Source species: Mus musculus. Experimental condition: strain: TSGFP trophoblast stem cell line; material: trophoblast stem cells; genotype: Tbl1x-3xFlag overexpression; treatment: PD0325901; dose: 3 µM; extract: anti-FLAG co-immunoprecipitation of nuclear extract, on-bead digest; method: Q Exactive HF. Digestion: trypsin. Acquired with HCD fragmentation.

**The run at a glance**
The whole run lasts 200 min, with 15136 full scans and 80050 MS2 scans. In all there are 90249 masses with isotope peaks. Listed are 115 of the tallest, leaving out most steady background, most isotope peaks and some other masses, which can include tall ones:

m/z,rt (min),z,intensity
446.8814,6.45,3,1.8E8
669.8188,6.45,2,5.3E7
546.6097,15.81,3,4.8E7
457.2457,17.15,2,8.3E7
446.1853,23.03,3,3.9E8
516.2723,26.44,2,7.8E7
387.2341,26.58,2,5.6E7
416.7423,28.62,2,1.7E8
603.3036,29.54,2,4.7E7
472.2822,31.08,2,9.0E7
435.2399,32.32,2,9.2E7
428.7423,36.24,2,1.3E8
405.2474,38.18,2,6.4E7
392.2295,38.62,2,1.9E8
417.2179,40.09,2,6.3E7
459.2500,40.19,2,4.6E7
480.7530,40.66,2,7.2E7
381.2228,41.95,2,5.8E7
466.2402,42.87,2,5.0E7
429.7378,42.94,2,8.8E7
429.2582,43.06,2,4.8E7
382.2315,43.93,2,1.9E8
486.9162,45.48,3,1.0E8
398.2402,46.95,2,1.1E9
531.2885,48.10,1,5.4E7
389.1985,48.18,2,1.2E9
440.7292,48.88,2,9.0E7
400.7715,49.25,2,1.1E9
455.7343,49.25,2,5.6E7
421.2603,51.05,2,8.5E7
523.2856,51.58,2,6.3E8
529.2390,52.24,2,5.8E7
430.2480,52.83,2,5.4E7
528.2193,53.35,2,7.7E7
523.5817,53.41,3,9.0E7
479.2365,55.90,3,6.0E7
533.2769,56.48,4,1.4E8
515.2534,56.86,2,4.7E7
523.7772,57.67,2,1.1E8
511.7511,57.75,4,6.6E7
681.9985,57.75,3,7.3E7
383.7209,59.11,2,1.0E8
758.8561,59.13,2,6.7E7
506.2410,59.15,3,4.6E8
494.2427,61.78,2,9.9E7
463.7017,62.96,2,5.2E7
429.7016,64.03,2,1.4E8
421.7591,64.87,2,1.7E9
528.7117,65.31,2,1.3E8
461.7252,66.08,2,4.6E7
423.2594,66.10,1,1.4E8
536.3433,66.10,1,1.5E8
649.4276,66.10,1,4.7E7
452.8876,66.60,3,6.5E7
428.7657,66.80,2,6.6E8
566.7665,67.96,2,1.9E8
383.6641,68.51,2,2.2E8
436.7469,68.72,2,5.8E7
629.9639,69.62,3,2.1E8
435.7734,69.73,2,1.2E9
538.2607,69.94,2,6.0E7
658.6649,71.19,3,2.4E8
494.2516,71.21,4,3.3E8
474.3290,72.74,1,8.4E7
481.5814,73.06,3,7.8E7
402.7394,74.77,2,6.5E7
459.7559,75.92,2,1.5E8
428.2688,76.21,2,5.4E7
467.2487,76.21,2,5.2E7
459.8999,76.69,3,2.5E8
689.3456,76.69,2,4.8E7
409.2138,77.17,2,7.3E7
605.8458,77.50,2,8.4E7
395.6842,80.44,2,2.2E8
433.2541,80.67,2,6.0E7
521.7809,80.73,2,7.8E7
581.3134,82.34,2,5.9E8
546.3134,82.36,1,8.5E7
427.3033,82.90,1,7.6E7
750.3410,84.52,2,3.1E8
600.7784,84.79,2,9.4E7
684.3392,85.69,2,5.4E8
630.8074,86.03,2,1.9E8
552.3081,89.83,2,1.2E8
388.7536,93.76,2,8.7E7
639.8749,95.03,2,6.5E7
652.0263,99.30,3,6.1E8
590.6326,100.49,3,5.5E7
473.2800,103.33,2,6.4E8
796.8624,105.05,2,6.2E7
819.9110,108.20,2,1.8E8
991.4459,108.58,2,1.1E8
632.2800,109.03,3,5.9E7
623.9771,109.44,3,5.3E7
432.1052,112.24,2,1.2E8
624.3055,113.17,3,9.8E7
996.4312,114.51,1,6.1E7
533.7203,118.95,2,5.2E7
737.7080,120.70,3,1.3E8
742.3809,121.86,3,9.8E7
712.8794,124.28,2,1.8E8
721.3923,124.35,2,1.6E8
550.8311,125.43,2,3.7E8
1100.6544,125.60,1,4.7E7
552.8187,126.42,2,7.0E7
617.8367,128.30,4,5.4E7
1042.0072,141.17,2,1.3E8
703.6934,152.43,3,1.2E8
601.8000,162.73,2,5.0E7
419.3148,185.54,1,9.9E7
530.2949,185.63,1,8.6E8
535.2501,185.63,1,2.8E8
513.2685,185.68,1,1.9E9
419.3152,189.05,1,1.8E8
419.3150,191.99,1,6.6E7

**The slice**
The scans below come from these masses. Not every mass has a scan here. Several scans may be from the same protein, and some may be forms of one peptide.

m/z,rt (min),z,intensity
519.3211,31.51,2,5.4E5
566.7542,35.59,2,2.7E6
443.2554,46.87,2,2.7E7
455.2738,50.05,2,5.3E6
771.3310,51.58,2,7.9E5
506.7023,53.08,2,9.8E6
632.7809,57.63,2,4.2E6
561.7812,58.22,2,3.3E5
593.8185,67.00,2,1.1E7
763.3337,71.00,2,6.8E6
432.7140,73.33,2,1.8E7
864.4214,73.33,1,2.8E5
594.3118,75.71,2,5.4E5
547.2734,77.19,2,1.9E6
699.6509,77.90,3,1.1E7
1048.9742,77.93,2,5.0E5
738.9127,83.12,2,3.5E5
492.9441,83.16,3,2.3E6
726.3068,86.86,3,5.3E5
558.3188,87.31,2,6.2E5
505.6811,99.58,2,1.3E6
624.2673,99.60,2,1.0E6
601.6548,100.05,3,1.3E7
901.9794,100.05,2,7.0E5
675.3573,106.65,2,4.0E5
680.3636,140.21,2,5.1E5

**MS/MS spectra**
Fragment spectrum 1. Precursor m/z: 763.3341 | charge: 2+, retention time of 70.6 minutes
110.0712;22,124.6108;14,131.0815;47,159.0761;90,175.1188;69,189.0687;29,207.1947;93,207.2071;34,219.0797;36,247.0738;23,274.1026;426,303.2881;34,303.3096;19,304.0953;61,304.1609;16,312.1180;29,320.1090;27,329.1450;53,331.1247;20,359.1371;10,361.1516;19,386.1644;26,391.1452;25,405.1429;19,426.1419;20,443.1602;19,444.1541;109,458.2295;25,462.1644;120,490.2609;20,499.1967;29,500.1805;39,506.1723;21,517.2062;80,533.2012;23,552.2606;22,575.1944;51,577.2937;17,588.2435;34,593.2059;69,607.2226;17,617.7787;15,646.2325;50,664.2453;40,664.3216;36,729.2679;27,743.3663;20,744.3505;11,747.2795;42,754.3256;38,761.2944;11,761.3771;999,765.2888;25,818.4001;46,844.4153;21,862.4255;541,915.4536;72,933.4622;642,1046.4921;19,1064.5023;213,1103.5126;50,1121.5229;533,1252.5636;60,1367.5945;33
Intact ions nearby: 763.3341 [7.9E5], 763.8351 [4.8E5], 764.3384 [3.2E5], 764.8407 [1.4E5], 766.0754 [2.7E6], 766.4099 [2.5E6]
ID: SADMGMATPSSSVER
Posterior probability: 99%
From: Probable helicase senataxin (Setx, A2AKX3)
Annotated peaks: 131.0815 a2; 159.0761 b2; 175.1188 y1; 189.0687 int. MG; 219.0797 int. DM-28; 247.0738 int. DM; 274.1026 b3; 304.0953 int. DMG; 304.1609 y2; 320.1090 int. MGM; 361.1516 int. GMAT; 391.1452 int. MGMA; 405.1429 b4; 444.1541 b5-18; 458.2295 y9-18^2+; 462.1644 b5; 490.2609 y4; 552.2606 y11-18^2+; 575.1944 b6-18; 577.2937 y5; 593.2059 b6; 617.7787 y12-18^2+; 646.2325 b7-18; 664.2453 b7; 664.3216 y6; 743.3663 y7-18; 744.3505 y7-17; 747.2795 b8-18; 754.3256 parent-18^2+; 761.3771 y7; 765.2888 b8; 844.4153 y8-18; 862.4255 y8; 915.4536 y9-18; 933.4622 y9; 1046.4921 y10-18; 1064.5023 y10; 1103.5126 y11-18; 1121.5229 y11; 1252.5636 y12; 1367.5945 y13

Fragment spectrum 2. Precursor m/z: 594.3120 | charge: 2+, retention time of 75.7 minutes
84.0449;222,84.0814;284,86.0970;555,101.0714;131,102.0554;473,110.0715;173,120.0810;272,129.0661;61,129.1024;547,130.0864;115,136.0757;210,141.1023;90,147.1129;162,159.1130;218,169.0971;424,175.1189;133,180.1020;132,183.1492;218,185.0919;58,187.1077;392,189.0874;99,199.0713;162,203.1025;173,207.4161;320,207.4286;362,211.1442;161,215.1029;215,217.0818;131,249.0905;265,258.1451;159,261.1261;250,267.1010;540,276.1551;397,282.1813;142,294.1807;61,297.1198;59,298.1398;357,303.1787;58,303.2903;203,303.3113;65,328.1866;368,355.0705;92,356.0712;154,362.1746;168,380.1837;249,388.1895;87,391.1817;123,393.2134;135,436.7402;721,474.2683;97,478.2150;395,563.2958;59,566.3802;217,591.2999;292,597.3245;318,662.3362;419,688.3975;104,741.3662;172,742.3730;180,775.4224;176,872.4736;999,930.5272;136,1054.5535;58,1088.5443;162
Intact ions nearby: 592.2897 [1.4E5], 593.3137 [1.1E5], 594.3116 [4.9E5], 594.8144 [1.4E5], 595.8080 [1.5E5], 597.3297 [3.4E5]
ID: VSEPLAISN[Deamidated]EK
Posterior probability: 99%
From: Probable helicase senataxin (Setx, A2AKX3)
Annotated peaks: 84.0449 immonium E-18; 84.0814 immonium K-17; 86.0970 immonium L/I; 102.0554 immonium E; 129.1024 y1-18; 130.0864 y1-17; 147.1129 y1; 159.1130 a2; 169.0971 b2-18; 183.1492 int. PL-28; 187.1077 b2; 189.0874 int. SE-28; 199.0713 int. SE-18; 211.1442 int. PL; 217.0818 int. SE; 258.1451 y2-18; 276.1551 y2; 282.1813 int. PLA; 298.1398 b3-18; 391.1817 y3; 436.7402 y8^2+; 478.2150 y4; 591.2999 y5; 597.3245 b6; 662.3362 y6; 775.4224 y7; 872.4736 y8; 1088.5443 y10

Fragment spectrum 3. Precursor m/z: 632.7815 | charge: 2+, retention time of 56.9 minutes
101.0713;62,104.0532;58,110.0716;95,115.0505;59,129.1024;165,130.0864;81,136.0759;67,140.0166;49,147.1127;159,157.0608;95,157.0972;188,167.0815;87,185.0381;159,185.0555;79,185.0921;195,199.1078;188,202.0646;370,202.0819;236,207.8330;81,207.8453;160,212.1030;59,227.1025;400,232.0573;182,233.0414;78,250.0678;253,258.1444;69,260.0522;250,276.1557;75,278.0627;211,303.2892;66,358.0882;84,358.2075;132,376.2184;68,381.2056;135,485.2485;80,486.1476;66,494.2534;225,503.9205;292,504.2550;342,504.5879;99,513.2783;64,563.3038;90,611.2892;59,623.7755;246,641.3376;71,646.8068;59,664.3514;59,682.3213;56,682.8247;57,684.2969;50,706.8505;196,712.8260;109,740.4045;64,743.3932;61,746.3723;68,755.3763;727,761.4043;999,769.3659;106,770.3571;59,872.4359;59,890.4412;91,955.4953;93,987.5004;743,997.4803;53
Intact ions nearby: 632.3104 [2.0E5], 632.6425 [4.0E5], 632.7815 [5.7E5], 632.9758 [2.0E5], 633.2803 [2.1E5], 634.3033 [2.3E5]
ID: QC[Methylthio]PEPTSTVEK
Posterior probability: 99%
From: Probable helicase senataxin (Setx, A2AKX3)
Annotated peaks: 101.0713 a1; 129.1024 y1-18; 130.0864 y1-17; 147.1127 y1; 199.1078 int. PT; 227.1025 int. PE; 250.0678 a2; 258.1444 y2-18; 260.0522 b2-18; 276.1557 y2; 278.0627 b2; 358.0882 b3-17; 381.2056 y7^2+; 485.2485 y9-18^2+; 486.1476 b4-18; 494.2534 y9^2+; 563.3038 y5; 623.7755 parent-18^2+; 664.3514 y6; 743.3932 y7-18; 761.4043 y7; 872.4359 y8-18; 890.4412 y8; 987.5004 y9
Probable second peptide in the scan: SNPSPPSAAMGSAVQHSAAK, 3+, precursor 632.31. Ions: 202.0819 b2; 376.2184 y4; 513.2783 y5; 641.3376 y6; 740.4045 y7; 955.4953 y10

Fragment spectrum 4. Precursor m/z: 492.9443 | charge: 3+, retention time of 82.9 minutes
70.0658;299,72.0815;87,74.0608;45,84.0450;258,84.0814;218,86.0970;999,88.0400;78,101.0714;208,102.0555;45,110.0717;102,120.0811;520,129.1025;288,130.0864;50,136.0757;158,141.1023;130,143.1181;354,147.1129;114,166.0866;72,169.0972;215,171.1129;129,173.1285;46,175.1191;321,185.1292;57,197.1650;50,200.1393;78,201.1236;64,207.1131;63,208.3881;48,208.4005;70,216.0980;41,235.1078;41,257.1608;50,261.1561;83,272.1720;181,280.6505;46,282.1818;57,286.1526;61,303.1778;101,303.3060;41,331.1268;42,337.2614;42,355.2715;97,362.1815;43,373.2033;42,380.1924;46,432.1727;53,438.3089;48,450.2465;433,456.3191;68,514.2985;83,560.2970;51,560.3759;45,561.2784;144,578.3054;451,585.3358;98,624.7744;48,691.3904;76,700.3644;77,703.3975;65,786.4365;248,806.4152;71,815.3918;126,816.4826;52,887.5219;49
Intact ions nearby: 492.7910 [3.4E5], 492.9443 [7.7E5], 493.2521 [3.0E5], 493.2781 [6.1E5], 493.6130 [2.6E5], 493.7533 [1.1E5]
ID: KLLTSQDLQFQR
Posterior probability: 99%
From: Probable helicase senataxin (Setx, A2AKX3)
Annotated peaks: 74.0608 immonium T; 84.0450 immonium Q-17; 84.0814 immonium K-17; 86.0970 immonium L/I; 88.0400 immonium D; 101.0714 immonium Q; 120.0811 immonium F; 175.1191 y1; 216.0980 int. SQ; 286.1526 y2-17; 303.1778 y2; 331.1268 int. SQD; 337.2614 b3-18; 355.2715 b3; 432.1727 int. TSQD; 438.3089 b4-18; 450.2465 y3; 456.3191 b4; 514.2985 b9^2+; 560.2970 y4-18; 561.2784 y4-17; 578.3054 y4; 691.3904 y5; 786.4365 b7; 806.4152 y6

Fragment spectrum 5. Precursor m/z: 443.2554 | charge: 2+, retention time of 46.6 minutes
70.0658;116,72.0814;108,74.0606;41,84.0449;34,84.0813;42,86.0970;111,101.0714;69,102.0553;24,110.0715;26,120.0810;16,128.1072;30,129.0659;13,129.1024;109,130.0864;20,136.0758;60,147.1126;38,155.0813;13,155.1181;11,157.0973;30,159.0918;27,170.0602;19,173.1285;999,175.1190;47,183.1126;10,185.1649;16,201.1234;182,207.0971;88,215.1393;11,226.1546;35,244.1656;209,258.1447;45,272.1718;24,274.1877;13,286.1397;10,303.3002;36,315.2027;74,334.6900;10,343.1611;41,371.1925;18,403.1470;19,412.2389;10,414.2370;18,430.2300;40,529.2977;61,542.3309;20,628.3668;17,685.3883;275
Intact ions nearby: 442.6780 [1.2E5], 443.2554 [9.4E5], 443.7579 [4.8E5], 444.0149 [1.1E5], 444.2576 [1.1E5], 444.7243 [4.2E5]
ID: TVGVVDAPK
Posterior probability: 99%
From: Probable helicase senataxin (Setx, A2AKX3)
Annotated peaks: 70.0658 immonium P; 72.0814 immonium V; 74.0606 a1; 84.0813 immonium K-17; 129.1024 y1-18; 130.0864 y1-17; 147.1126 y1; 157.0973 int. VG; 173.1285 a2; 183.1126 b2-18; 201.1234 b2; 226.1546 y2-18; 244.1656 y2; 258.1447 b3; 286.1397 int. VDA; 315.2027 y3; 371.1925 int. GVVD; 430.2300 y4; 529.2977 y5; 628.3668 y6; 685.3883 y7

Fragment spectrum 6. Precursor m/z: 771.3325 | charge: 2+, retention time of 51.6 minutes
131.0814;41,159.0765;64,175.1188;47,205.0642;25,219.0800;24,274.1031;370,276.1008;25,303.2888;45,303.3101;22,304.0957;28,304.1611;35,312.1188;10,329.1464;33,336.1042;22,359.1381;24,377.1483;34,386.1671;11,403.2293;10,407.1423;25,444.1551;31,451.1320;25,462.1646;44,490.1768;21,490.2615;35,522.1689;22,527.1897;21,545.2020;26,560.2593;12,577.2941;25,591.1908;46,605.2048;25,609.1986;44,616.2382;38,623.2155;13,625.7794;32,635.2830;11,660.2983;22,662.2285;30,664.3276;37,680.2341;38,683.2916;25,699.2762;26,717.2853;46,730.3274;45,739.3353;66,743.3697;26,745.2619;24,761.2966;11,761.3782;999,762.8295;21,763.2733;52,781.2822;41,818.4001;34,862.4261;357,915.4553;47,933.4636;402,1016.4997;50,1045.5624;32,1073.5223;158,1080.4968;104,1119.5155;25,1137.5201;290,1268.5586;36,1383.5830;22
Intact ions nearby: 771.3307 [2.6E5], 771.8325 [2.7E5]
Compared with scan 1, this peptide measures about 16.00 Da heavier. Shared peaks include that scan's y1, y2, y4, y5, y6, y7, y8 and y9. Shifted by that mass: scan 1's b6 to 609.1986, b7 to 680.2341, b8 to 781.2822, y10 to 1080.4968, y11 to 1137.5201.
ID: SADMGM[Oxidation]ATPSSSVER
Posterior probability: 99%
From: Probable helicase senataxin (Setx, A2AKX3)
Annotated peaks: 131.0814 a2; 159.0765 b2; 175.1188 y1; 205.0642 int. GM[Oxidation]; 219.0800 int. M[Oxidation]A; 274.1031 b3; 276.1008 int. GM[Oxidation]A; 304.0957 int. DMG; 304.1611 y2; 336.1042 int. MGM[Oxidation]; 377.1483 int. GM[Oxidation]AT; 403.2293 y3; 407.1423 int. MGM[Oxidation]A; 444.1551 b5-18; 451.1320 int. DMGM[Oxidation]; 462.1646 b5; 490.2615 y4; 545.2020 b6-64; 577.2941 y5; 591.1908 b6-18; 609.1986 b6; 616.2382 b7-64; 625.7794 y12-18^2+; 662.2285 b7-18; 664.3276 y6; 680.2341 b7; 683.2916 y13-18^2+; 717.2853 b8-64; 739.3353 parent-64^2+; 743.3697 y7-18; 761.3782 y7; 763.2733 b8-18; 781.2822 b8; 862.4261 y8; 915.4553 y9-18; 933.4636 y9; 1016.4997 y10-64; 1073.5223 y11-64; 1080.4968 y10; 1119.5155 y11-18; 1137.5201 y11; 1268.5586 y12; 1383.5830 y13

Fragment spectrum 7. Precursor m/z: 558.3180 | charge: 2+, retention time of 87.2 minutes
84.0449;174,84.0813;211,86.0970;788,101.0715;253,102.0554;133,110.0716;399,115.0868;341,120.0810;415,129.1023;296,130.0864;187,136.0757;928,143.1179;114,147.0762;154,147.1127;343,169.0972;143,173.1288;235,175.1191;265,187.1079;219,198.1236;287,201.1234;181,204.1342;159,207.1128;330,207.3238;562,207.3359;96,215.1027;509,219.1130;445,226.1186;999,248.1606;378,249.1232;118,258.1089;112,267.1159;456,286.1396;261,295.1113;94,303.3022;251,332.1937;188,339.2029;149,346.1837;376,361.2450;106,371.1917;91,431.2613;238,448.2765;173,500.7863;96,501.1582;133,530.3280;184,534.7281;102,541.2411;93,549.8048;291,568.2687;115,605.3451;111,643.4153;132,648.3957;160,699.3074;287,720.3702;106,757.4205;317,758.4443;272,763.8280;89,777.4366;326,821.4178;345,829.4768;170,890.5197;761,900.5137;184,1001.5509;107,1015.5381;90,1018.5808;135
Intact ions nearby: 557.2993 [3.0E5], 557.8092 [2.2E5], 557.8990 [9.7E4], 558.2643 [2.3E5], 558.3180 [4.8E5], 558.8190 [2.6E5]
ID: PQLESLSITK
Posterior probability: 99%
From: Probable helicase senataxin (Setx, A2AKX3)
Annotated peaks: 84.0449 immonium E-18; 84.0813 immonium K-17; 86.0970 immonium L/I; 101.0715 immonium Q; 102.0554 immonium E; 129.1023 y1-18; 130.0864 y1-17; 147.1127 y1; 198.1236 a2; 226.1186 b2; 248.1606 y2; 339.2029 b3; 361.2450 y3; 371.1917 int. QLE; 448.2765 y4; 500.7863 y9-18^2+; 549.8048 parent-17^2+; 648.3957 y6; 777.4366 y7; 890.5197 y8; 1001.5509 y9-17; 1018.5808 y9

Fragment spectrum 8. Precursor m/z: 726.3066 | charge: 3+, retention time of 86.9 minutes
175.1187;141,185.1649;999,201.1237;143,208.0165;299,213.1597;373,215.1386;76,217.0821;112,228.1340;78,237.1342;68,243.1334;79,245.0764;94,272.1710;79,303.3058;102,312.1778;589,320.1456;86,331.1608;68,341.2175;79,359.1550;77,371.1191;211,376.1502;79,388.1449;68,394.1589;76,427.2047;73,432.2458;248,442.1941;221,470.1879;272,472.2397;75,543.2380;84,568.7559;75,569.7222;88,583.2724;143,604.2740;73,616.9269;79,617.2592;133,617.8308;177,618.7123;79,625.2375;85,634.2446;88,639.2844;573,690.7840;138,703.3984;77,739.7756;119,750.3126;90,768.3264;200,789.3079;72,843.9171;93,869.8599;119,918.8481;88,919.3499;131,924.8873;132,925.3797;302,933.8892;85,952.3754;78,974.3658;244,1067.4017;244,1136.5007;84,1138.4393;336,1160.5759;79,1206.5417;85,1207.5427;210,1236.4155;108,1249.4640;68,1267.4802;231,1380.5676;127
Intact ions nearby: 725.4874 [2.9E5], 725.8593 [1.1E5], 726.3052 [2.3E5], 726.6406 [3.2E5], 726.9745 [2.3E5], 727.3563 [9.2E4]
ID: IVQGSDVLEADS[Phospho]DEPDDHR
Posterior probability: 98%
From: Probable helicase senataxin (Setx, A2AKX3)
Annotated peaks: 175.1187 y1; 185.1649 a2; 213.1597 b2; 215.1386 int. LE-28; 217.0821 int. DE-28; 228.1340 int. VQ; 243.1334 int. LE; 245.0764 int. DE; 312.1778 y2; 320.1456 y5^2+; 341.2175 b3; 359.1550 int. GSDV; 376.1502 y6-17^2+; 388.1449 int. QGSD; 427.2047 y3; 569.7222 y10-98^2+; 583.2724 b6-17; 618.7123 y10^2+; 634.2446 y11-98^2+; 639.2844 y5; 690.7840 y12-98^2+; 739.7756 y12^2+; 750.3126 y6-18; 768.3264 y6; 789.3079 y13^2+; 869.8599 y16-98^2+; 918.8481 y16^2+; 919.3499 y16^2+ 13C; 933.8892 y17-98^2+; 952.3754 y8-98; 974.3658 y17-17^2+; 1067.4017 y9-98; 1138.4393 y10-98; 1236.4155 y10; 1267.4802 y11-98; 1380.5676 y12-98

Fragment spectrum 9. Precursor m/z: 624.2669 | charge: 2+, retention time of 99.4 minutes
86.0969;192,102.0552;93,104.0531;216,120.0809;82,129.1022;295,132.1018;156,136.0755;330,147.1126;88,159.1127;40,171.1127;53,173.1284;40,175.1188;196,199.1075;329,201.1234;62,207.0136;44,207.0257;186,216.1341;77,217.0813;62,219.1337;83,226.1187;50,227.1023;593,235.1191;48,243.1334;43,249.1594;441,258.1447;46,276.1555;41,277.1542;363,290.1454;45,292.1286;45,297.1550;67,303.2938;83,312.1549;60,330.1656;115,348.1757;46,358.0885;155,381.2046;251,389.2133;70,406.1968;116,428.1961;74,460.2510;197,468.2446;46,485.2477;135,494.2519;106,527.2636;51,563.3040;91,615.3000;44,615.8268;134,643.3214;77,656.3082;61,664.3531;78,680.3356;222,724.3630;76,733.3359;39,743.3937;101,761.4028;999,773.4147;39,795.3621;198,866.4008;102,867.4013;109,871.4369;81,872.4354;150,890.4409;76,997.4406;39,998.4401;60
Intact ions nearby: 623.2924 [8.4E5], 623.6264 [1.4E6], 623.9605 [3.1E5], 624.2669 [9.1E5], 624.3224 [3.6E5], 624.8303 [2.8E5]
Against scan 3, the neutral mass is about 17.03 Da lighter. Shared peaks include scan 3's y1, y2, y5, y6, y7, y7^2+, y8 and y9^2+.
ID: [Gln->pyro-Glu]-QC[Methylthio]PEPTSTVEK
Posterior probability: 99%
From: Probable helicase senataxin (Setx, A2AKX3)
Annotated peaks: 102.0552 immonium E; 129.1022 y1-18; 147.1126 y1; 258.1447 y2-18; 276.1555 y2; 312.1549 int. TVE-18; 330.1656 int. TVE; 358.0885 b3; 381.2046 y7^2+; 485.2477 y9-18^2+; 494.2519 y9^2+; 563.3040 y5; 615.3000 int. PTSTVE; 664.3531 y6; 743.3937 y7-18; 761.4028 y7; 872.4354 y8-18; 890.4409 y8
Probable second peptide in the scan: SKPGAAMVEMADGYAVDR, 3+, precursor 623.29. Ions: 175.1188 y1; 216.1341 b2; 290.1454 y2; 389.2133 y3; 460.2510 y4; 643.3214 b7; 680.3356 y6; 795.3621 y7; 866.4008 y8; 871.4369 b9; 997.4406 y9

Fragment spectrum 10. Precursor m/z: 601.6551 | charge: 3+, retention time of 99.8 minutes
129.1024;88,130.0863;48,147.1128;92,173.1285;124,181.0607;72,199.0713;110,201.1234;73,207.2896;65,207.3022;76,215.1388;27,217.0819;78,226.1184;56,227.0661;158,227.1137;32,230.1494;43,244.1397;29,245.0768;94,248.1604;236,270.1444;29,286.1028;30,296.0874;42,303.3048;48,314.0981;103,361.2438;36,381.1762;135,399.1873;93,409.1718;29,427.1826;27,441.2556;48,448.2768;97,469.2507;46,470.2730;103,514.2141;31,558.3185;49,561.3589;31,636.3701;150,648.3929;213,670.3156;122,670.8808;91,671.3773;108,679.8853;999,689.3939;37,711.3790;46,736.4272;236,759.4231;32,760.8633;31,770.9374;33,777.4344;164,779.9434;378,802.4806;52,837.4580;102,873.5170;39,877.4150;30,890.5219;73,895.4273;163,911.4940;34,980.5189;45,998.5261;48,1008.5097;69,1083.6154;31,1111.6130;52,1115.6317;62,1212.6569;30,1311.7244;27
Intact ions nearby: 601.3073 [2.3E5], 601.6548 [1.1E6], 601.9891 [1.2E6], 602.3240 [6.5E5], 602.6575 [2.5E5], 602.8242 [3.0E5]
Relative to scan 7, this peptide measures about 687.32 Da heavier. Shared peaks include scan 7's y1, y2, y3, y4, y6, y7 and y8.
ID: EDSLSRPQLESLSITK
Posterior probability: 99%
From: Probable helicase senataxin (Setx, A2AKX3)
Annotated peaks: 129.1024 y1-18; 130.0863 y1-17; 147.1128 y1; 173.1285 int. SL-28; 201.1234 int. SL; 215.1388 int. IT; 217.0819 a2; 226.1184 int. PQ; 227.0661 b2-18; 230.1494 y2-18; 244.1397 int. SR; 245.0768 b2; 248.1604 y2; 314.0981 b3-18; 361.2438 y3; 427.1826 b4-18; 448.2768 y4; 469.2507 int. SRPQ; 514.2141 b5-18; 558.3185 y10^2+; 561.3589 y5; 636.3701 y11^2+; 648.3929 y6; 670.3156 b6-18; 670.8808 y12-18^2+; 671.3773 y12-17^2+; 679.8853 y12^2+; 736.4272 y13^2+; 759.4231 y7-18; 770.9374 y14-18^2+; 777.4344 y7; 779.9434 y14^2+; 837.4580 y15^2+; 890.5219 y8; 895.4273 b8-18; 1008.5097 b9-18; 1115.6317 y10

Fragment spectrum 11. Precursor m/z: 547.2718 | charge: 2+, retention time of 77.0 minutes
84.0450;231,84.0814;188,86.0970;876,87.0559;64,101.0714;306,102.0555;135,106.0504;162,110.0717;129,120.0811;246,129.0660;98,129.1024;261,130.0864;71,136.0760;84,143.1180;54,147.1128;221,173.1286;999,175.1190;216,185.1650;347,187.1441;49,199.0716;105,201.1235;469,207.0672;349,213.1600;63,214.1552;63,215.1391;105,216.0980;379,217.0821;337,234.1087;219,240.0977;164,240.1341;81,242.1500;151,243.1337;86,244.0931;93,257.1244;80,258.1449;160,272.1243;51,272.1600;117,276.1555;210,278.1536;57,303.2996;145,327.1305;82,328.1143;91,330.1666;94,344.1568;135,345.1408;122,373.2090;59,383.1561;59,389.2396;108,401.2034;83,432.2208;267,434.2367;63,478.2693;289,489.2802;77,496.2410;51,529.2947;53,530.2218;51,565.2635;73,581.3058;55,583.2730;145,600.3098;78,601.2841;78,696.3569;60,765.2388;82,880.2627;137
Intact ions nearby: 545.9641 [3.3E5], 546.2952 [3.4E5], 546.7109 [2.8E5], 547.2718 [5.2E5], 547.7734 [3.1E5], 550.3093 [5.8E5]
ID: SLESTTLQQS
Posterior probability: 60%
From: Probable helicase senataxin (Setx, A2AKX3), if the peptide is right
Annotated peaks: 84.0450 immonium E-18; 86.0970 immonium L/I; 101.0714 immonium Q; 102.0555 immonium E; 106.0504 y1; 173.1286 a2; 201.1235 b2; 216.0980 y2-18; 217.0821 y2-17; 234.1087 y2; 330.1666 b3; 344.1568 y3-18; 345.1408 y3-17; 601.2841 b6-18

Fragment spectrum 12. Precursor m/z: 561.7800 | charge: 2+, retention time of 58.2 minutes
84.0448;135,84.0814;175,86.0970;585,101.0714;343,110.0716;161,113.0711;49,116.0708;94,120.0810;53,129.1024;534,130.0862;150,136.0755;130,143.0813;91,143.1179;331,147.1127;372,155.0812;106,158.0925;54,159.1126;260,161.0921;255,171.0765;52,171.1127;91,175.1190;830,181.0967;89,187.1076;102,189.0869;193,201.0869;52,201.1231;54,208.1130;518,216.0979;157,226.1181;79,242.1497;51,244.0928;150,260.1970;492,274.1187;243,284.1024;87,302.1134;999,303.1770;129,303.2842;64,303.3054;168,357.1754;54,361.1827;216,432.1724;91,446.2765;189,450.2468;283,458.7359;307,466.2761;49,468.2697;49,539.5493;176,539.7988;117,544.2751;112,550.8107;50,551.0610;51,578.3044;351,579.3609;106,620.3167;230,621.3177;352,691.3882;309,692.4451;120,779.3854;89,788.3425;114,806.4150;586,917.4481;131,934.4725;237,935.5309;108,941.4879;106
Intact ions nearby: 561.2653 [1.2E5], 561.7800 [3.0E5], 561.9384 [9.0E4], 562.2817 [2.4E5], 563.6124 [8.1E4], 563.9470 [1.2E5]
Against scan 4, the neutral mass is about 354.27 Da lighter. The peaks in common include that scan's y1, y2, y3, y4, y5 and y6. Moved by the same mass: that scan's b7 to 432.1724 (b4 here).
ID: TSQDLQFQR
Posterior probability: 99%
From: Probable helicase senataxin (Setx, A2AKX3)
Annotated peaks: 84.0448 immonium Q-17; 86.0970 immonium L/I; 101.0714 immonium Q; 120.0810 immonium F; 158.0925 y1-17; 161.0921 a2; 171.0765 b2-18; 175.1190 y1; 189.0869 b2; 303.1770 y2; 357.1754 int. QDL; 432.1724 b4; 450.2468 y3; 458.7359 y7-18^2+; 578.3044 y4; 691.3882 y5; 806.4150 y6; 917.4481 y7-17; 934.4725 y7

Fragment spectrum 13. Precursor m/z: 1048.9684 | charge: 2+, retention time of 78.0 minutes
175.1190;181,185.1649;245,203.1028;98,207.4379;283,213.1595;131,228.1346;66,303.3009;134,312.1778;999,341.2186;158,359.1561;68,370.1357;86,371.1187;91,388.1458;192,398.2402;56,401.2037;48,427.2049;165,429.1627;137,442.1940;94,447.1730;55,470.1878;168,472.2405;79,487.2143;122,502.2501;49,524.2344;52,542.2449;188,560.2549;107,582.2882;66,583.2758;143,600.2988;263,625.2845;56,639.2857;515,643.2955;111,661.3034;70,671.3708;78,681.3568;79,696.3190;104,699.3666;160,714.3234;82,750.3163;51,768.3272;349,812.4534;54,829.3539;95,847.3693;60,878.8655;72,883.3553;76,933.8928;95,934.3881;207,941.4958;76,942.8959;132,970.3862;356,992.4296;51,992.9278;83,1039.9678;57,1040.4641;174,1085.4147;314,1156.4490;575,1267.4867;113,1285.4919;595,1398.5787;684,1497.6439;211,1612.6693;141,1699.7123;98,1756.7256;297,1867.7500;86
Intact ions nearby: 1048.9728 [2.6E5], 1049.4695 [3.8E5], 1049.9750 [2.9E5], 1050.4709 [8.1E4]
Against scan 8, the neutral mass is about 79.98 Da lighter. The peaks in common include that scan's b2, b3, y1, y2, y3, y5 and y6. Shifted by that mass, divided by the ion's charge: that scan's y10 to 1156.4490, y16^2+ to 878.8655.
ID: IVQGSDVLEADSDEPDDHR
Posterior probability: 99%
From: Probable helicase senataxin (Setx, A2AKX3)
Annotated peaks: 175.1190 y1; 185.1649 a2; 213.1595 b2; 228.1346 int. VQ; 312.1778 y2; 341.2186 b3; 359.1561 int. GSDV; 388.1458 int. QGSD; 398.2402 b4; 427.2049 y3; 429.1627 int. SDEP; 582.2882 b6-18; 583.2758 b6-17; 600.2988 b6; 639.2857 y5; 671.3708 a7; 681.3568 b7-18; 699.3666 b7; 750.3163 y6-18; 768.3272 y6; 812.4534 b8; 878.8655 y16^2+; 883.3553 y7; 933.8928 y17-18^2+; 934.3881 y17-17^2+; 941.4958 b9; 942.8959 y17^2+; 970.3862 y8; 992.4296 y18^2+; 992.9278 y18^2+ 13C; 1039.9678 parent-18^2+; 1040.4641 parent-17^2+; 1085.4147 y9; 1156.4490 y10; 1267.4867 y11-18; 1285.4919 y11; 1398.5787 y12; 1497.6439 y13; 1612.6693 y14; 1699.7123 y15; 1756.7256 y16; 1867.7500 y17-17

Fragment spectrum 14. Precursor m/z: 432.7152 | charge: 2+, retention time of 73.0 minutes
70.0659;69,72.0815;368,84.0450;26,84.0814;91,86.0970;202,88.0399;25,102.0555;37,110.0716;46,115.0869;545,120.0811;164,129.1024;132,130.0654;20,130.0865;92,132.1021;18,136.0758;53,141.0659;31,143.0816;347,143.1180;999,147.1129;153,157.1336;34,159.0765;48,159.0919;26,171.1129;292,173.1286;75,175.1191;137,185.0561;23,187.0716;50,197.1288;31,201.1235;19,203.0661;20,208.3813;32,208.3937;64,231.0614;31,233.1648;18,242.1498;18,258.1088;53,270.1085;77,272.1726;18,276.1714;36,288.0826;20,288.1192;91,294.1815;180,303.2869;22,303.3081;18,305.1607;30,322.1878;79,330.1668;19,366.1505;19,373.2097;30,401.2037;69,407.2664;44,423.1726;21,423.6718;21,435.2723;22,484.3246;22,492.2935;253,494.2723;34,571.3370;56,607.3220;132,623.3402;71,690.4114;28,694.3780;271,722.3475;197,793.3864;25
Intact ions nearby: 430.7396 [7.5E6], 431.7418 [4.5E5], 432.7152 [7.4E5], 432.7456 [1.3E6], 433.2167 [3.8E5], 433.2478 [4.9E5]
ID: AADDGLFR
Posterior probability: 99%
From: Probable helicase senataxin (Setx, A2AKX3)
Annotated peaks: 86.0970 immonium L/I; 88.0399 immonium D; 115.0869 a2; 120.0811 immonium F; 143.0816 b2; 175.1191 y1; 258.1088 b3; 288.0826 int. DDG; 305.1607 y2-17; 322.1878 y2; 435.2723 y3; 492.2935 y4; 607.3220 y5; 722.3475 y6; 793.3864 y7

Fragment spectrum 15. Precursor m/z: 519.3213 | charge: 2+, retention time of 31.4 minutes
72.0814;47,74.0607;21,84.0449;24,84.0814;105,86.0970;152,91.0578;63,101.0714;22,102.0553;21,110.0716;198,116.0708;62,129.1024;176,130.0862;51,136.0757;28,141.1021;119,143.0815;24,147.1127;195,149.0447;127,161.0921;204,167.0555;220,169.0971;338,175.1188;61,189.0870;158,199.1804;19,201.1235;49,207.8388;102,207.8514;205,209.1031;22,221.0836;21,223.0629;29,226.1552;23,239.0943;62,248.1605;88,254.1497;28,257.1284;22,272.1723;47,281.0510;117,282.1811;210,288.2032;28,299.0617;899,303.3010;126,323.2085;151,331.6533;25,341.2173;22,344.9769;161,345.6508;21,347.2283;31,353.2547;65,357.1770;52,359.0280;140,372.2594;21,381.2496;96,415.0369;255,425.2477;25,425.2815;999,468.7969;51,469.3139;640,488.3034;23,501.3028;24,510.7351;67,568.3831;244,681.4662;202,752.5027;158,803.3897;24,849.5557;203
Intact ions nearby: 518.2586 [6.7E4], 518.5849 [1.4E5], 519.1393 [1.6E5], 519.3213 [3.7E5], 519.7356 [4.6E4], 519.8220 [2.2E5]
ID: TSPAIVPPKK
Posterior probability: 99%
From: Probable helicase senataxin (Setx, A2AKX3)
Annotated peaks: 72.0814 immonium V; 74.0607 a1; 84.0814 immonium K-17; 86.0970 immonium L/I; 129.1024 y1-18; 130.0862 y1-17; 141.1021 int. PA-28; 147.1127 y1; 161.0921 a2; 169.0971 int. PA; 189.0870 b2; 226.1552 int. PK; 282.1811 int. PAI; 323.2085 int. PPK; 357.1770 b4; 372.2594 y3; 381.2496 int. PAIV; 425.2815 y8^2+; 468.7969 y9^2+; 469.3139 y4; 568.3831 y5; 681.4662 y6; 752.5027 y7; 849.5557 y8

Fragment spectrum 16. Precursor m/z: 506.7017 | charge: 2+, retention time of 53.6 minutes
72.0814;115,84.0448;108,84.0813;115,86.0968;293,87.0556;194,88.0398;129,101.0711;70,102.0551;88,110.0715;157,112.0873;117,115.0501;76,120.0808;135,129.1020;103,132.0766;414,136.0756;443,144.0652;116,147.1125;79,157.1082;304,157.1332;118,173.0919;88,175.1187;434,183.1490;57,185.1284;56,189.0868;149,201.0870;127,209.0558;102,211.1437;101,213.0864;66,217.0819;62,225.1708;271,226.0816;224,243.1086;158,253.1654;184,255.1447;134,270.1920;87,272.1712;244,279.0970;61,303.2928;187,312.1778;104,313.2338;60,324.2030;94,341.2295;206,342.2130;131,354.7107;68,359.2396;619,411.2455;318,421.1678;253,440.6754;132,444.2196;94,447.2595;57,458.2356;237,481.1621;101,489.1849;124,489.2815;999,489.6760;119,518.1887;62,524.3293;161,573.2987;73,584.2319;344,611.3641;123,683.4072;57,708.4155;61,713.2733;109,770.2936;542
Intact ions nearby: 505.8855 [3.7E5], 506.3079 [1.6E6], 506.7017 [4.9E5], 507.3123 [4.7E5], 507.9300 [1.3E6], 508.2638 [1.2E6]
ID: NQGEYC[Methylthio]PR
Posterior probability: 99%
From: Probable helicase senataxin (Setx, A2AKX3)
Annotated peaks: 84.0448 immonium E-18; 87.0556 a1; 101.0711 immonium Q; 102.0551 immonium E; 112.0873 immonium R-17; 136.0756 immonium Y; 157.1082 y1-18; 175.1187 y1; 226.0816 b2-17; 243.1086 b2; 255.1447 y2-17; 272.1712 y2; 421.1678 y3; 440.6754 y7-18^2+; 584.2319 y4; 713.2733 y5; 770.2936 y6
Probable second peptide in the scan: QEYDESGPSIVHR, 3+, precursor 506.24. Ions: 312.1778 y2; 411.2455 y3; 524.3293 y4; 611.3641 y5; 708.4155 y6

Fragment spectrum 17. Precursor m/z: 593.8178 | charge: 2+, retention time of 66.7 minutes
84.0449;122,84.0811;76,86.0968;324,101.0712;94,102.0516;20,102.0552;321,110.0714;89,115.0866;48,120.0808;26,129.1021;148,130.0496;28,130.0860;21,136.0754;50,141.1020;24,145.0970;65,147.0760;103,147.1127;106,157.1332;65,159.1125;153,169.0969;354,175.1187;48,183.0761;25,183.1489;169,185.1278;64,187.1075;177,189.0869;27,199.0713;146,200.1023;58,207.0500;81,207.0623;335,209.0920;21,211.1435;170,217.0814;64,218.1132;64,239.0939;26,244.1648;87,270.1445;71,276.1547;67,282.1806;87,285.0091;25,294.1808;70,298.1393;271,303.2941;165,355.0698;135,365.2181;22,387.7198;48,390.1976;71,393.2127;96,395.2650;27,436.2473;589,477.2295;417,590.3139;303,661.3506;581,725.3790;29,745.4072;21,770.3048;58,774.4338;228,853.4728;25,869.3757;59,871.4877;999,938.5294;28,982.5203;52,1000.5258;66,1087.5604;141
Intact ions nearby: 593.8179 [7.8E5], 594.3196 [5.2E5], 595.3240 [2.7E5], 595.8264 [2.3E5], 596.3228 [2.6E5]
Against scan 2, this peptide measures about 0.99 Da lighter. Shared peaks include scan 2's b2, y1 and y2. Shifted by that mass: scan 2's y3 to 390.1976, y4 to 477.2295, y5 to 590.3139, y6 to 661.3506, y7 to 774.4338.
ID: VSEPLAISNEK
Posterior probability: 99%
From: Probable helicase senataxin (Setx, A2AKX3)
Annotated peaks: 84.0449 immonium E-18; 84.0811 immonium K-17; 86.0968 immonium L/I; 102.0552 immonium E; 129.1021 y1-18; 130.0860 y1-17; 147.1127 y1; 157.1332 int. LA-28; 159.1125 a2; 169.0969 b2-18; 183.1489 int. PL-28; 185.1278 int. LA; 187.1075 b2; 189.0869 int. SE-28; 199.0713 int. SE-18; 211.1435 int. PL; 217.0814 int. SE; 276.1547 y2; 282.1806 int. PLA; 298.1393 b3-18; 387.7198 y7^2+; 390.1976 y3; 395.2650 int. PLAI; 436.2473 y8^2+; 477.2295 y4; 590.3139 y5; 661.3506 y6; 774.4338 y7; 853.4728 y8-18; 871.4877 y8; 982.5203 y9-18; 1000.5258 y9; 1087.5604 y10

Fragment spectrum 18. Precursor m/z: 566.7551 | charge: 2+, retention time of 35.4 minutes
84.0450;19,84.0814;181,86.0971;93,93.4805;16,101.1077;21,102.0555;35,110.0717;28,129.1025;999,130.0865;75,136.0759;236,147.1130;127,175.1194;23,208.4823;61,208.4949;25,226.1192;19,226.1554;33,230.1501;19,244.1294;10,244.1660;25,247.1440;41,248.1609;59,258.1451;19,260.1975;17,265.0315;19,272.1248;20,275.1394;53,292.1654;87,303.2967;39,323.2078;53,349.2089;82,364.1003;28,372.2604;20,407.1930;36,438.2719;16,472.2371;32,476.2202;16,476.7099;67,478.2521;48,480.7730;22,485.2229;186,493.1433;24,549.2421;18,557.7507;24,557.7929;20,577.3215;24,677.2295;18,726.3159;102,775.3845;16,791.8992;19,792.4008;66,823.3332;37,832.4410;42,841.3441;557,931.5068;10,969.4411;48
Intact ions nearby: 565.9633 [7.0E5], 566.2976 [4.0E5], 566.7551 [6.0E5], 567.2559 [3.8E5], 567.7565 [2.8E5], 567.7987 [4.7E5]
ID: YKDC[Methylthio]VETTK
Posterior probability: 99%
From: Probable helicase senataxin (Setx, A2AKX3)
Annotated peaks: 84.0450 immonium E-18; 84.0814 immonium K-17; 101.1077 immonium K; 102.0555 immonium E; 129.1025 y1-18; 130.0865 y1-17; 136.0759 immonium Y; 147.1130 y1; 230.1501 y2-18; 244.1294 int. KD; 248.1609 y2; 265.0315 int. DC[Methylthio]; 275.1394 b2-17; 292.1654 b2; 349.2089 y3; 364.1003 int. DC[Methylthio]V; 407.1930 b3; 476.2202 y8-18^2+; 476.7099 y8-17^2+; 478.2521 y4; 485.2229 y8^2+; 493.1433 int. DC[Methylthio]VE; 557.7507 parent-18^2+; 577.3215 y5; 726.3159 y6; 823.3332 y7-18; 841.3441 y7; 969.4411 y8

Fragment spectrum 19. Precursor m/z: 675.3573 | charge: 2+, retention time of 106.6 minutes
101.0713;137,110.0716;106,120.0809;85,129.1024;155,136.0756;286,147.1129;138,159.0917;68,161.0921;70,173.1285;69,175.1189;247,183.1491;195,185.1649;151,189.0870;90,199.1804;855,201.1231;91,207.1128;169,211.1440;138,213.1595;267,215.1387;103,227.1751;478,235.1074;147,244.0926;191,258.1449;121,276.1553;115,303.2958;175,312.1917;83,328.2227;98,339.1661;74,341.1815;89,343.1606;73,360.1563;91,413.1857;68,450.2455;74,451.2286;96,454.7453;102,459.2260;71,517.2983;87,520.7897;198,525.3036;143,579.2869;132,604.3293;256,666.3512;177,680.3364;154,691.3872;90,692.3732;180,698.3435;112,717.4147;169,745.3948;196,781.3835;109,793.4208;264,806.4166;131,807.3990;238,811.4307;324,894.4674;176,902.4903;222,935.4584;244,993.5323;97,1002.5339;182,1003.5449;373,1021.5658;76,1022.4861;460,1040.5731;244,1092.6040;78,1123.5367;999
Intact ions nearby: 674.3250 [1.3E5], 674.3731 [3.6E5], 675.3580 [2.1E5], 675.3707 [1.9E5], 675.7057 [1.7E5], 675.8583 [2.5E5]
ID: LLTSQDLQFQ[Deamidated]R
Posterior probability: 55%
Runners-up: LLTSQDLQ[Deamidated]FQR 40%
Too few site-determining ions to place the modification firmly.
From: Probable helicase senataxin (Setx, A2AKX3)
Annotated peaks, taking the likeliest candidate: 101.0713 immonium Q; 120.0809 immonium F; 175.1189 y1; 199.1804 a2; 227.1751 b2; 328.2227 b3; 451.2286 y3; 459.2260 y7-18^2+; 525.3036 b5-18; 579.2869 y4; 666.3512 parent-18^2+; 692.3732 y5; 807.3990 y6; 935.4584 y7; 1022.4861 y8; 1123.5367 y9

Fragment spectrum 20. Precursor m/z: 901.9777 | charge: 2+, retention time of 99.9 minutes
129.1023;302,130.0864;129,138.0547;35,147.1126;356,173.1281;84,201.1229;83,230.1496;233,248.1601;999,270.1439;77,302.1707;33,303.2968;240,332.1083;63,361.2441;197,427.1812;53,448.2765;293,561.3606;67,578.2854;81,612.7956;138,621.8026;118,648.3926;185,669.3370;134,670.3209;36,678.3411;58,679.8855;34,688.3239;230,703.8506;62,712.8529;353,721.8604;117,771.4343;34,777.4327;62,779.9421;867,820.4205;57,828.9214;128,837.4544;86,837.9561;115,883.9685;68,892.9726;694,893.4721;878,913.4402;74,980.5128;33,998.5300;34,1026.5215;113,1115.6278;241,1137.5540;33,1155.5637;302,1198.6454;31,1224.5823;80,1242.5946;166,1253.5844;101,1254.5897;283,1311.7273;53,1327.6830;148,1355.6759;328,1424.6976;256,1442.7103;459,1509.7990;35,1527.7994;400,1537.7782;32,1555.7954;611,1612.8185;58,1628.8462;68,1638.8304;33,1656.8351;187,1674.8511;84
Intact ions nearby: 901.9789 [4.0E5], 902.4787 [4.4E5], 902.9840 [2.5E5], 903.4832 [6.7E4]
Same neutral mass as scan 10, in a different charge state and at about the same time. Shared peaks include that scan's y4, y5, y6, y7, y10, y12^2+, y14^2+ and y15^2+.
ID: EDSLSRPQLESLSITK
Posterior probability: 99%
From: Probable helicase senataxin (Setx, A2AKX3)
Annotated peaks: 129.1023 y1-18; 130.0864 y1-17; 147.1126 y1; 173.1281 int. SL-28; 201.1229 int. SL; 230.1496 y2-18; 248.1601 y2; 302.1707 int. SIT; 332.1083 b3; 361.2441 y3; 427.1812 b4-18; 448.2765 y4; 561.3606 y5; 578.2854 b10^2+; 612.7956 b11-18^2+; 621.8026 b11^2+; 648.3926 y6; 669.3370 b12-18^2+; 670.3209 b6-18; 678.3411 b12^2+; 679.8855 y12^2+; 688.3239 b6; 712.8529 b13-18^2+; 721.8604 b13^2+; 771.4343 y14-17^2+; 777.4327 y7; 779.9421 y14^2+; 828.9214 b15^2+; 837.4544 y15^2+; 837.9561 y15^2+ 13C; 892.9726 parent-18^2+; 893.4721 parent-17^2+; 913.4402 b8; 998.5300 a9; 1026.5215 b9; 1115.6278 y10; 1137.5540 b10-18; 1155.5637 b10; 1224.5823 b11-18; 1242.5946 b11; 1327.6830 a12; 1355.6759 b12; 1424.6976 b13-18; 1442.7103 b13; 1527.7994 a14; 1537.7782 b14-18; 1555.7954 b14; 1628.8462 a15; 1638.8304 b15-18; 1656.8351 b15

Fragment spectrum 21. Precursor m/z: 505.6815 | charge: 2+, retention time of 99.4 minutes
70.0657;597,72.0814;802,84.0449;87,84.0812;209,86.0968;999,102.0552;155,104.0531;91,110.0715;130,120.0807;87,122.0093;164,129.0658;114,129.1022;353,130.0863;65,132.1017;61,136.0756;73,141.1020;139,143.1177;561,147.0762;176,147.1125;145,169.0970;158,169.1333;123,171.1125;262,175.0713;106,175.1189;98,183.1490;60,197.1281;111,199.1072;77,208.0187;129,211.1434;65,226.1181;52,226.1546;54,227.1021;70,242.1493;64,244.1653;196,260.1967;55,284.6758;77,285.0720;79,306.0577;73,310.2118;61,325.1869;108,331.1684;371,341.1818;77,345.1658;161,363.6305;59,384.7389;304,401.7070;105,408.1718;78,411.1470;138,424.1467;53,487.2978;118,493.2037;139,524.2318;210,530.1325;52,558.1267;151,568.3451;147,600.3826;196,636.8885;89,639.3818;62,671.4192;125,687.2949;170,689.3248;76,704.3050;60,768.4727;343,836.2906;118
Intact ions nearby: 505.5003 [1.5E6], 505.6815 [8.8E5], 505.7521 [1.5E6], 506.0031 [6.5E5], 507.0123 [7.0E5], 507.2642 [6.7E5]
ID: SSC[Methylthio]YISC[Methylthio]R
Posterior probability: 99%
From: Probable helicase senataxin (Setx, A2AKX3)
Annotated peaks: 86.0968 immonium L/I; 136.0756 immonium Y; 147.0762 a2; 175.0713 b2; 175.1189 y1; 306.0577 b3-18; 411.1470 y3; 524.2318 y4; 687.2949 y5; 836.2906 y6
Probable second peptide in the scan: GALPALALQR, 2+, precursor 505.31. Ions: 129.0658 b2; 242.1493 b3; 487.2978 y4; 600.3826 y5; 671.4192 y6; 768.4727 y7

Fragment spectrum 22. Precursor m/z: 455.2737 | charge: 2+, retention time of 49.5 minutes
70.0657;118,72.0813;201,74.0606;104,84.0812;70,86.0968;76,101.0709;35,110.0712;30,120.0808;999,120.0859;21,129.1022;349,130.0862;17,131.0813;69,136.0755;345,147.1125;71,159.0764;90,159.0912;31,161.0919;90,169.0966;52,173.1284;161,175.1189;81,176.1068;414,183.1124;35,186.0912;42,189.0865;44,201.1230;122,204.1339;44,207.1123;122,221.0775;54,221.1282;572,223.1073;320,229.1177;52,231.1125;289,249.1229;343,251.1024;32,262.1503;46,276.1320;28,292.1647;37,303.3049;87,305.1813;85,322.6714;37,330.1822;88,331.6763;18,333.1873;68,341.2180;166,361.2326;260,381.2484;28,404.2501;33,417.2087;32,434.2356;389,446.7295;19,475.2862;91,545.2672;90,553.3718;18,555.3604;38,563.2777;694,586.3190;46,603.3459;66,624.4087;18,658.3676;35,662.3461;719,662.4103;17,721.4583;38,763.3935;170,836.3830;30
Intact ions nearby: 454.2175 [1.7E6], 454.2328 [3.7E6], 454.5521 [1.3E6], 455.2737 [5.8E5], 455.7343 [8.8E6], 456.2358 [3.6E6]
Compared with scan 15, the neutral mass is about 128.10 Da lighter. Recurring here: that scan's b2 and y1. Shifted by that mass, divided by the ion's charge: that scan's y4 to 341.2180 (y3 here), y6 to 553.3718 (y5 here), y7 to 624.4087 (y6 here), y8 to 721.4583 (y7 here), y8^2+ to 361.2326 (y7^2+ here).
ID: TSPAIVPPK
Posterior probability: 90%
From: Probable helicase senataxin (Setx, A2AKX3)
Annotated peaks: 70.0657 immonium P; 72.0813 immonium V; 74.0606 a1; 84.0812 immonium K-17; 86.0968 immonium L/I; 129.1022 y1-18; 130.0862 y1-17; 147.1125 y1; 161.0919 a2; 189.0865 b2; 341.2180 y3; 361.2326 y7^2+; 553.3718 y5; 624.4087 y6; 721.4583 y7
Probable second peptide in the scan: FTVETASR, 2+, precursor 455.73. Ions: 175.1189 y1; 249.1229 b2; 262.1503 y2; 333.1873 y3; 434.2356 y4; 563.2777 y5; 662.3461 y6; 763.3935 y7

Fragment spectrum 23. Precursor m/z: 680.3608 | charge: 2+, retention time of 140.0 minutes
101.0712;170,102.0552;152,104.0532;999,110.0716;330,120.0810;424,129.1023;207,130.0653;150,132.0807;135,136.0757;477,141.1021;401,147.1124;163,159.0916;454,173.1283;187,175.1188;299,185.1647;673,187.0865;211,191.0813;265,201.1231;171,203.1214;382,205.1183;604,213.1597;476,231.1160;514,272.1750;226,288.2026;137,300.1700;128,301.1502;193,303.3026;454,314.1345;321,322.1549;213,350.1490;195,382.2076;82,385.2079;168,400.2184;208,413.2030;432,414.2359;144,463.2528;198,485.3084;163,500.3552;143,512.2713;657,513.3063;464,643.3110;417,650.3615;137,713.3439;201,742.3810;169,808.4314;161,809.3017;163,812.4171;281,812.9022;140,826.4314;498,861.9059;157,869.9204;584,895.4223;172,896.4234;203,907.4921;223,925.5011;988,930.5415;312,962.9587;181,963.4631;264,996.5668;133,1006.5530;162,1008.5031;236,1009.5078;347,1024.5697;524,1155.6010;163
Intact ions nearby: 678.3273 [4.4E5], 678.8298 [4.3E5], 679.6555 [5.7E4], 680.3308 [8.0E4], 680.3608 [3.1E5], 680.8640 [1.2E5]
ID: VLSGGVPTDVVMVS
Posterior probability: 99%
From: Probable helicase senataxin (Setx, A2AKX3)
Annotated peaks: 104.0532 immonium M; 185.1647 a2; 205.1183 y2; 213.1597 b2; 301.1502 int. SGGV; 314.1345 int. PTD; 413.2030 int. VPTD; 414.2359 b5; 485.3084 a6; 512.2713 int. PTDVV; 513.3063 b6; 643.3110 int. PTDVVM; 826.4314 b9; 907.4921 b10-18; 925.5011 b10; 1006.5530 b11-18; 1024.5697 b11; 1155.6010 b12

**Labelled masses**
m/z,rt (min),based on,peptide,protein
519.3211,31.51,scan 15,TSPAIVPPKK,Setx
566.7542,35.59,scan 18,YKDC[Methylthio]VETTK,Setx
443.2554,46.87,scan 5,TVGVVDAPK,Setx
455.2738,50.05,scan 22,TSPAIVPPK,Setx
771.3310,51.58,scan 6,SADMGM[Oxidation]ATPSSSVER,Setx
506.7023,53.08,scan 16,NQGEYC[Methylthio]PR,Setx
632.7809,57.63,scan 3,QC[Methylthio]PEPTSTVEK,Setx
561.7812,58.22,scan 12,TSQDLQFQR,Setx
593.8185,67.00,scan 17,VSEPLAISNEK,Setx
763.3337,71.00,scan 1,SADMGMATPSSSVER,Setx
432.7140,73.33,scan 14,AADDGLFR,Setx
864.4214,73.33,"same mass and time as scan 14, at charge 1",AADDGLFR,Setx
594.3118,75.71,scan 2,VSEPLAISN[Deamidated]EK,Setx
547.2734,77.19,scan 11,SLESTTLQQS (uncertain),"Setx, if the peptide is right"
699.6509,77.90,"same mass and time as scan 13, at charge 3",IVQGSDVLEADSDEPDDHR,Setx
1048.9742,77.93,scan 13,IVQGSDVLEADSDEPDDHR,Setx
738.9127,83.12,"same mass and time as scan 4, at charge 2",KLLTSQDLQFQR,Setx
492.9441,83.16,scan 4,KLLTSQDLQFQR,Setx
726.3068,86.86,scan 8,IVQGSDVLEADS[Phospho]DEPDDHR,Setx
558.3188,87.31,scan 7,PQLESLSITK,Setx
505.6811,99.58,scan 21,SSC[Methylthio]YISC[Methylthio]R,Setx
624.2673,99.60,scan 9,[Gln->pyro-Glu]-QC[Methylthio]PEPTSTVEK,Setx
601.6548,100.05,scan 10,EDSLSRPQLESLSITK,Setx
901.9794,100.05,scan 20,EDSLSRPQLESLSITK,Setx
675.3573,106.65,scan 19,LLTSQDLQFQ[Deamidated]R (site uncertain),Setx
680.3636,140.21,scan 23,VLSGGVPTDVVMVS,Setx

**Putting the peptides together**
- Scans 1, 2, 3, 4, 5, 6, 7, 8, 9, 10, 12, 13, 14, 15, 16, 17, 18, 19, 20, 21, 22 and 23: 17 peptides of Probable helicase senataxin (Setx, A2AKX3). These scans cover residues 1189-1203, 1244-1261, 1264-1274, 1304-1312, 1329-1340, 1365-1394, 1429-1442, 1513-1528, 1531-1547 and 1553-1560 of its 2646 residues. Scan 11 may belong here too.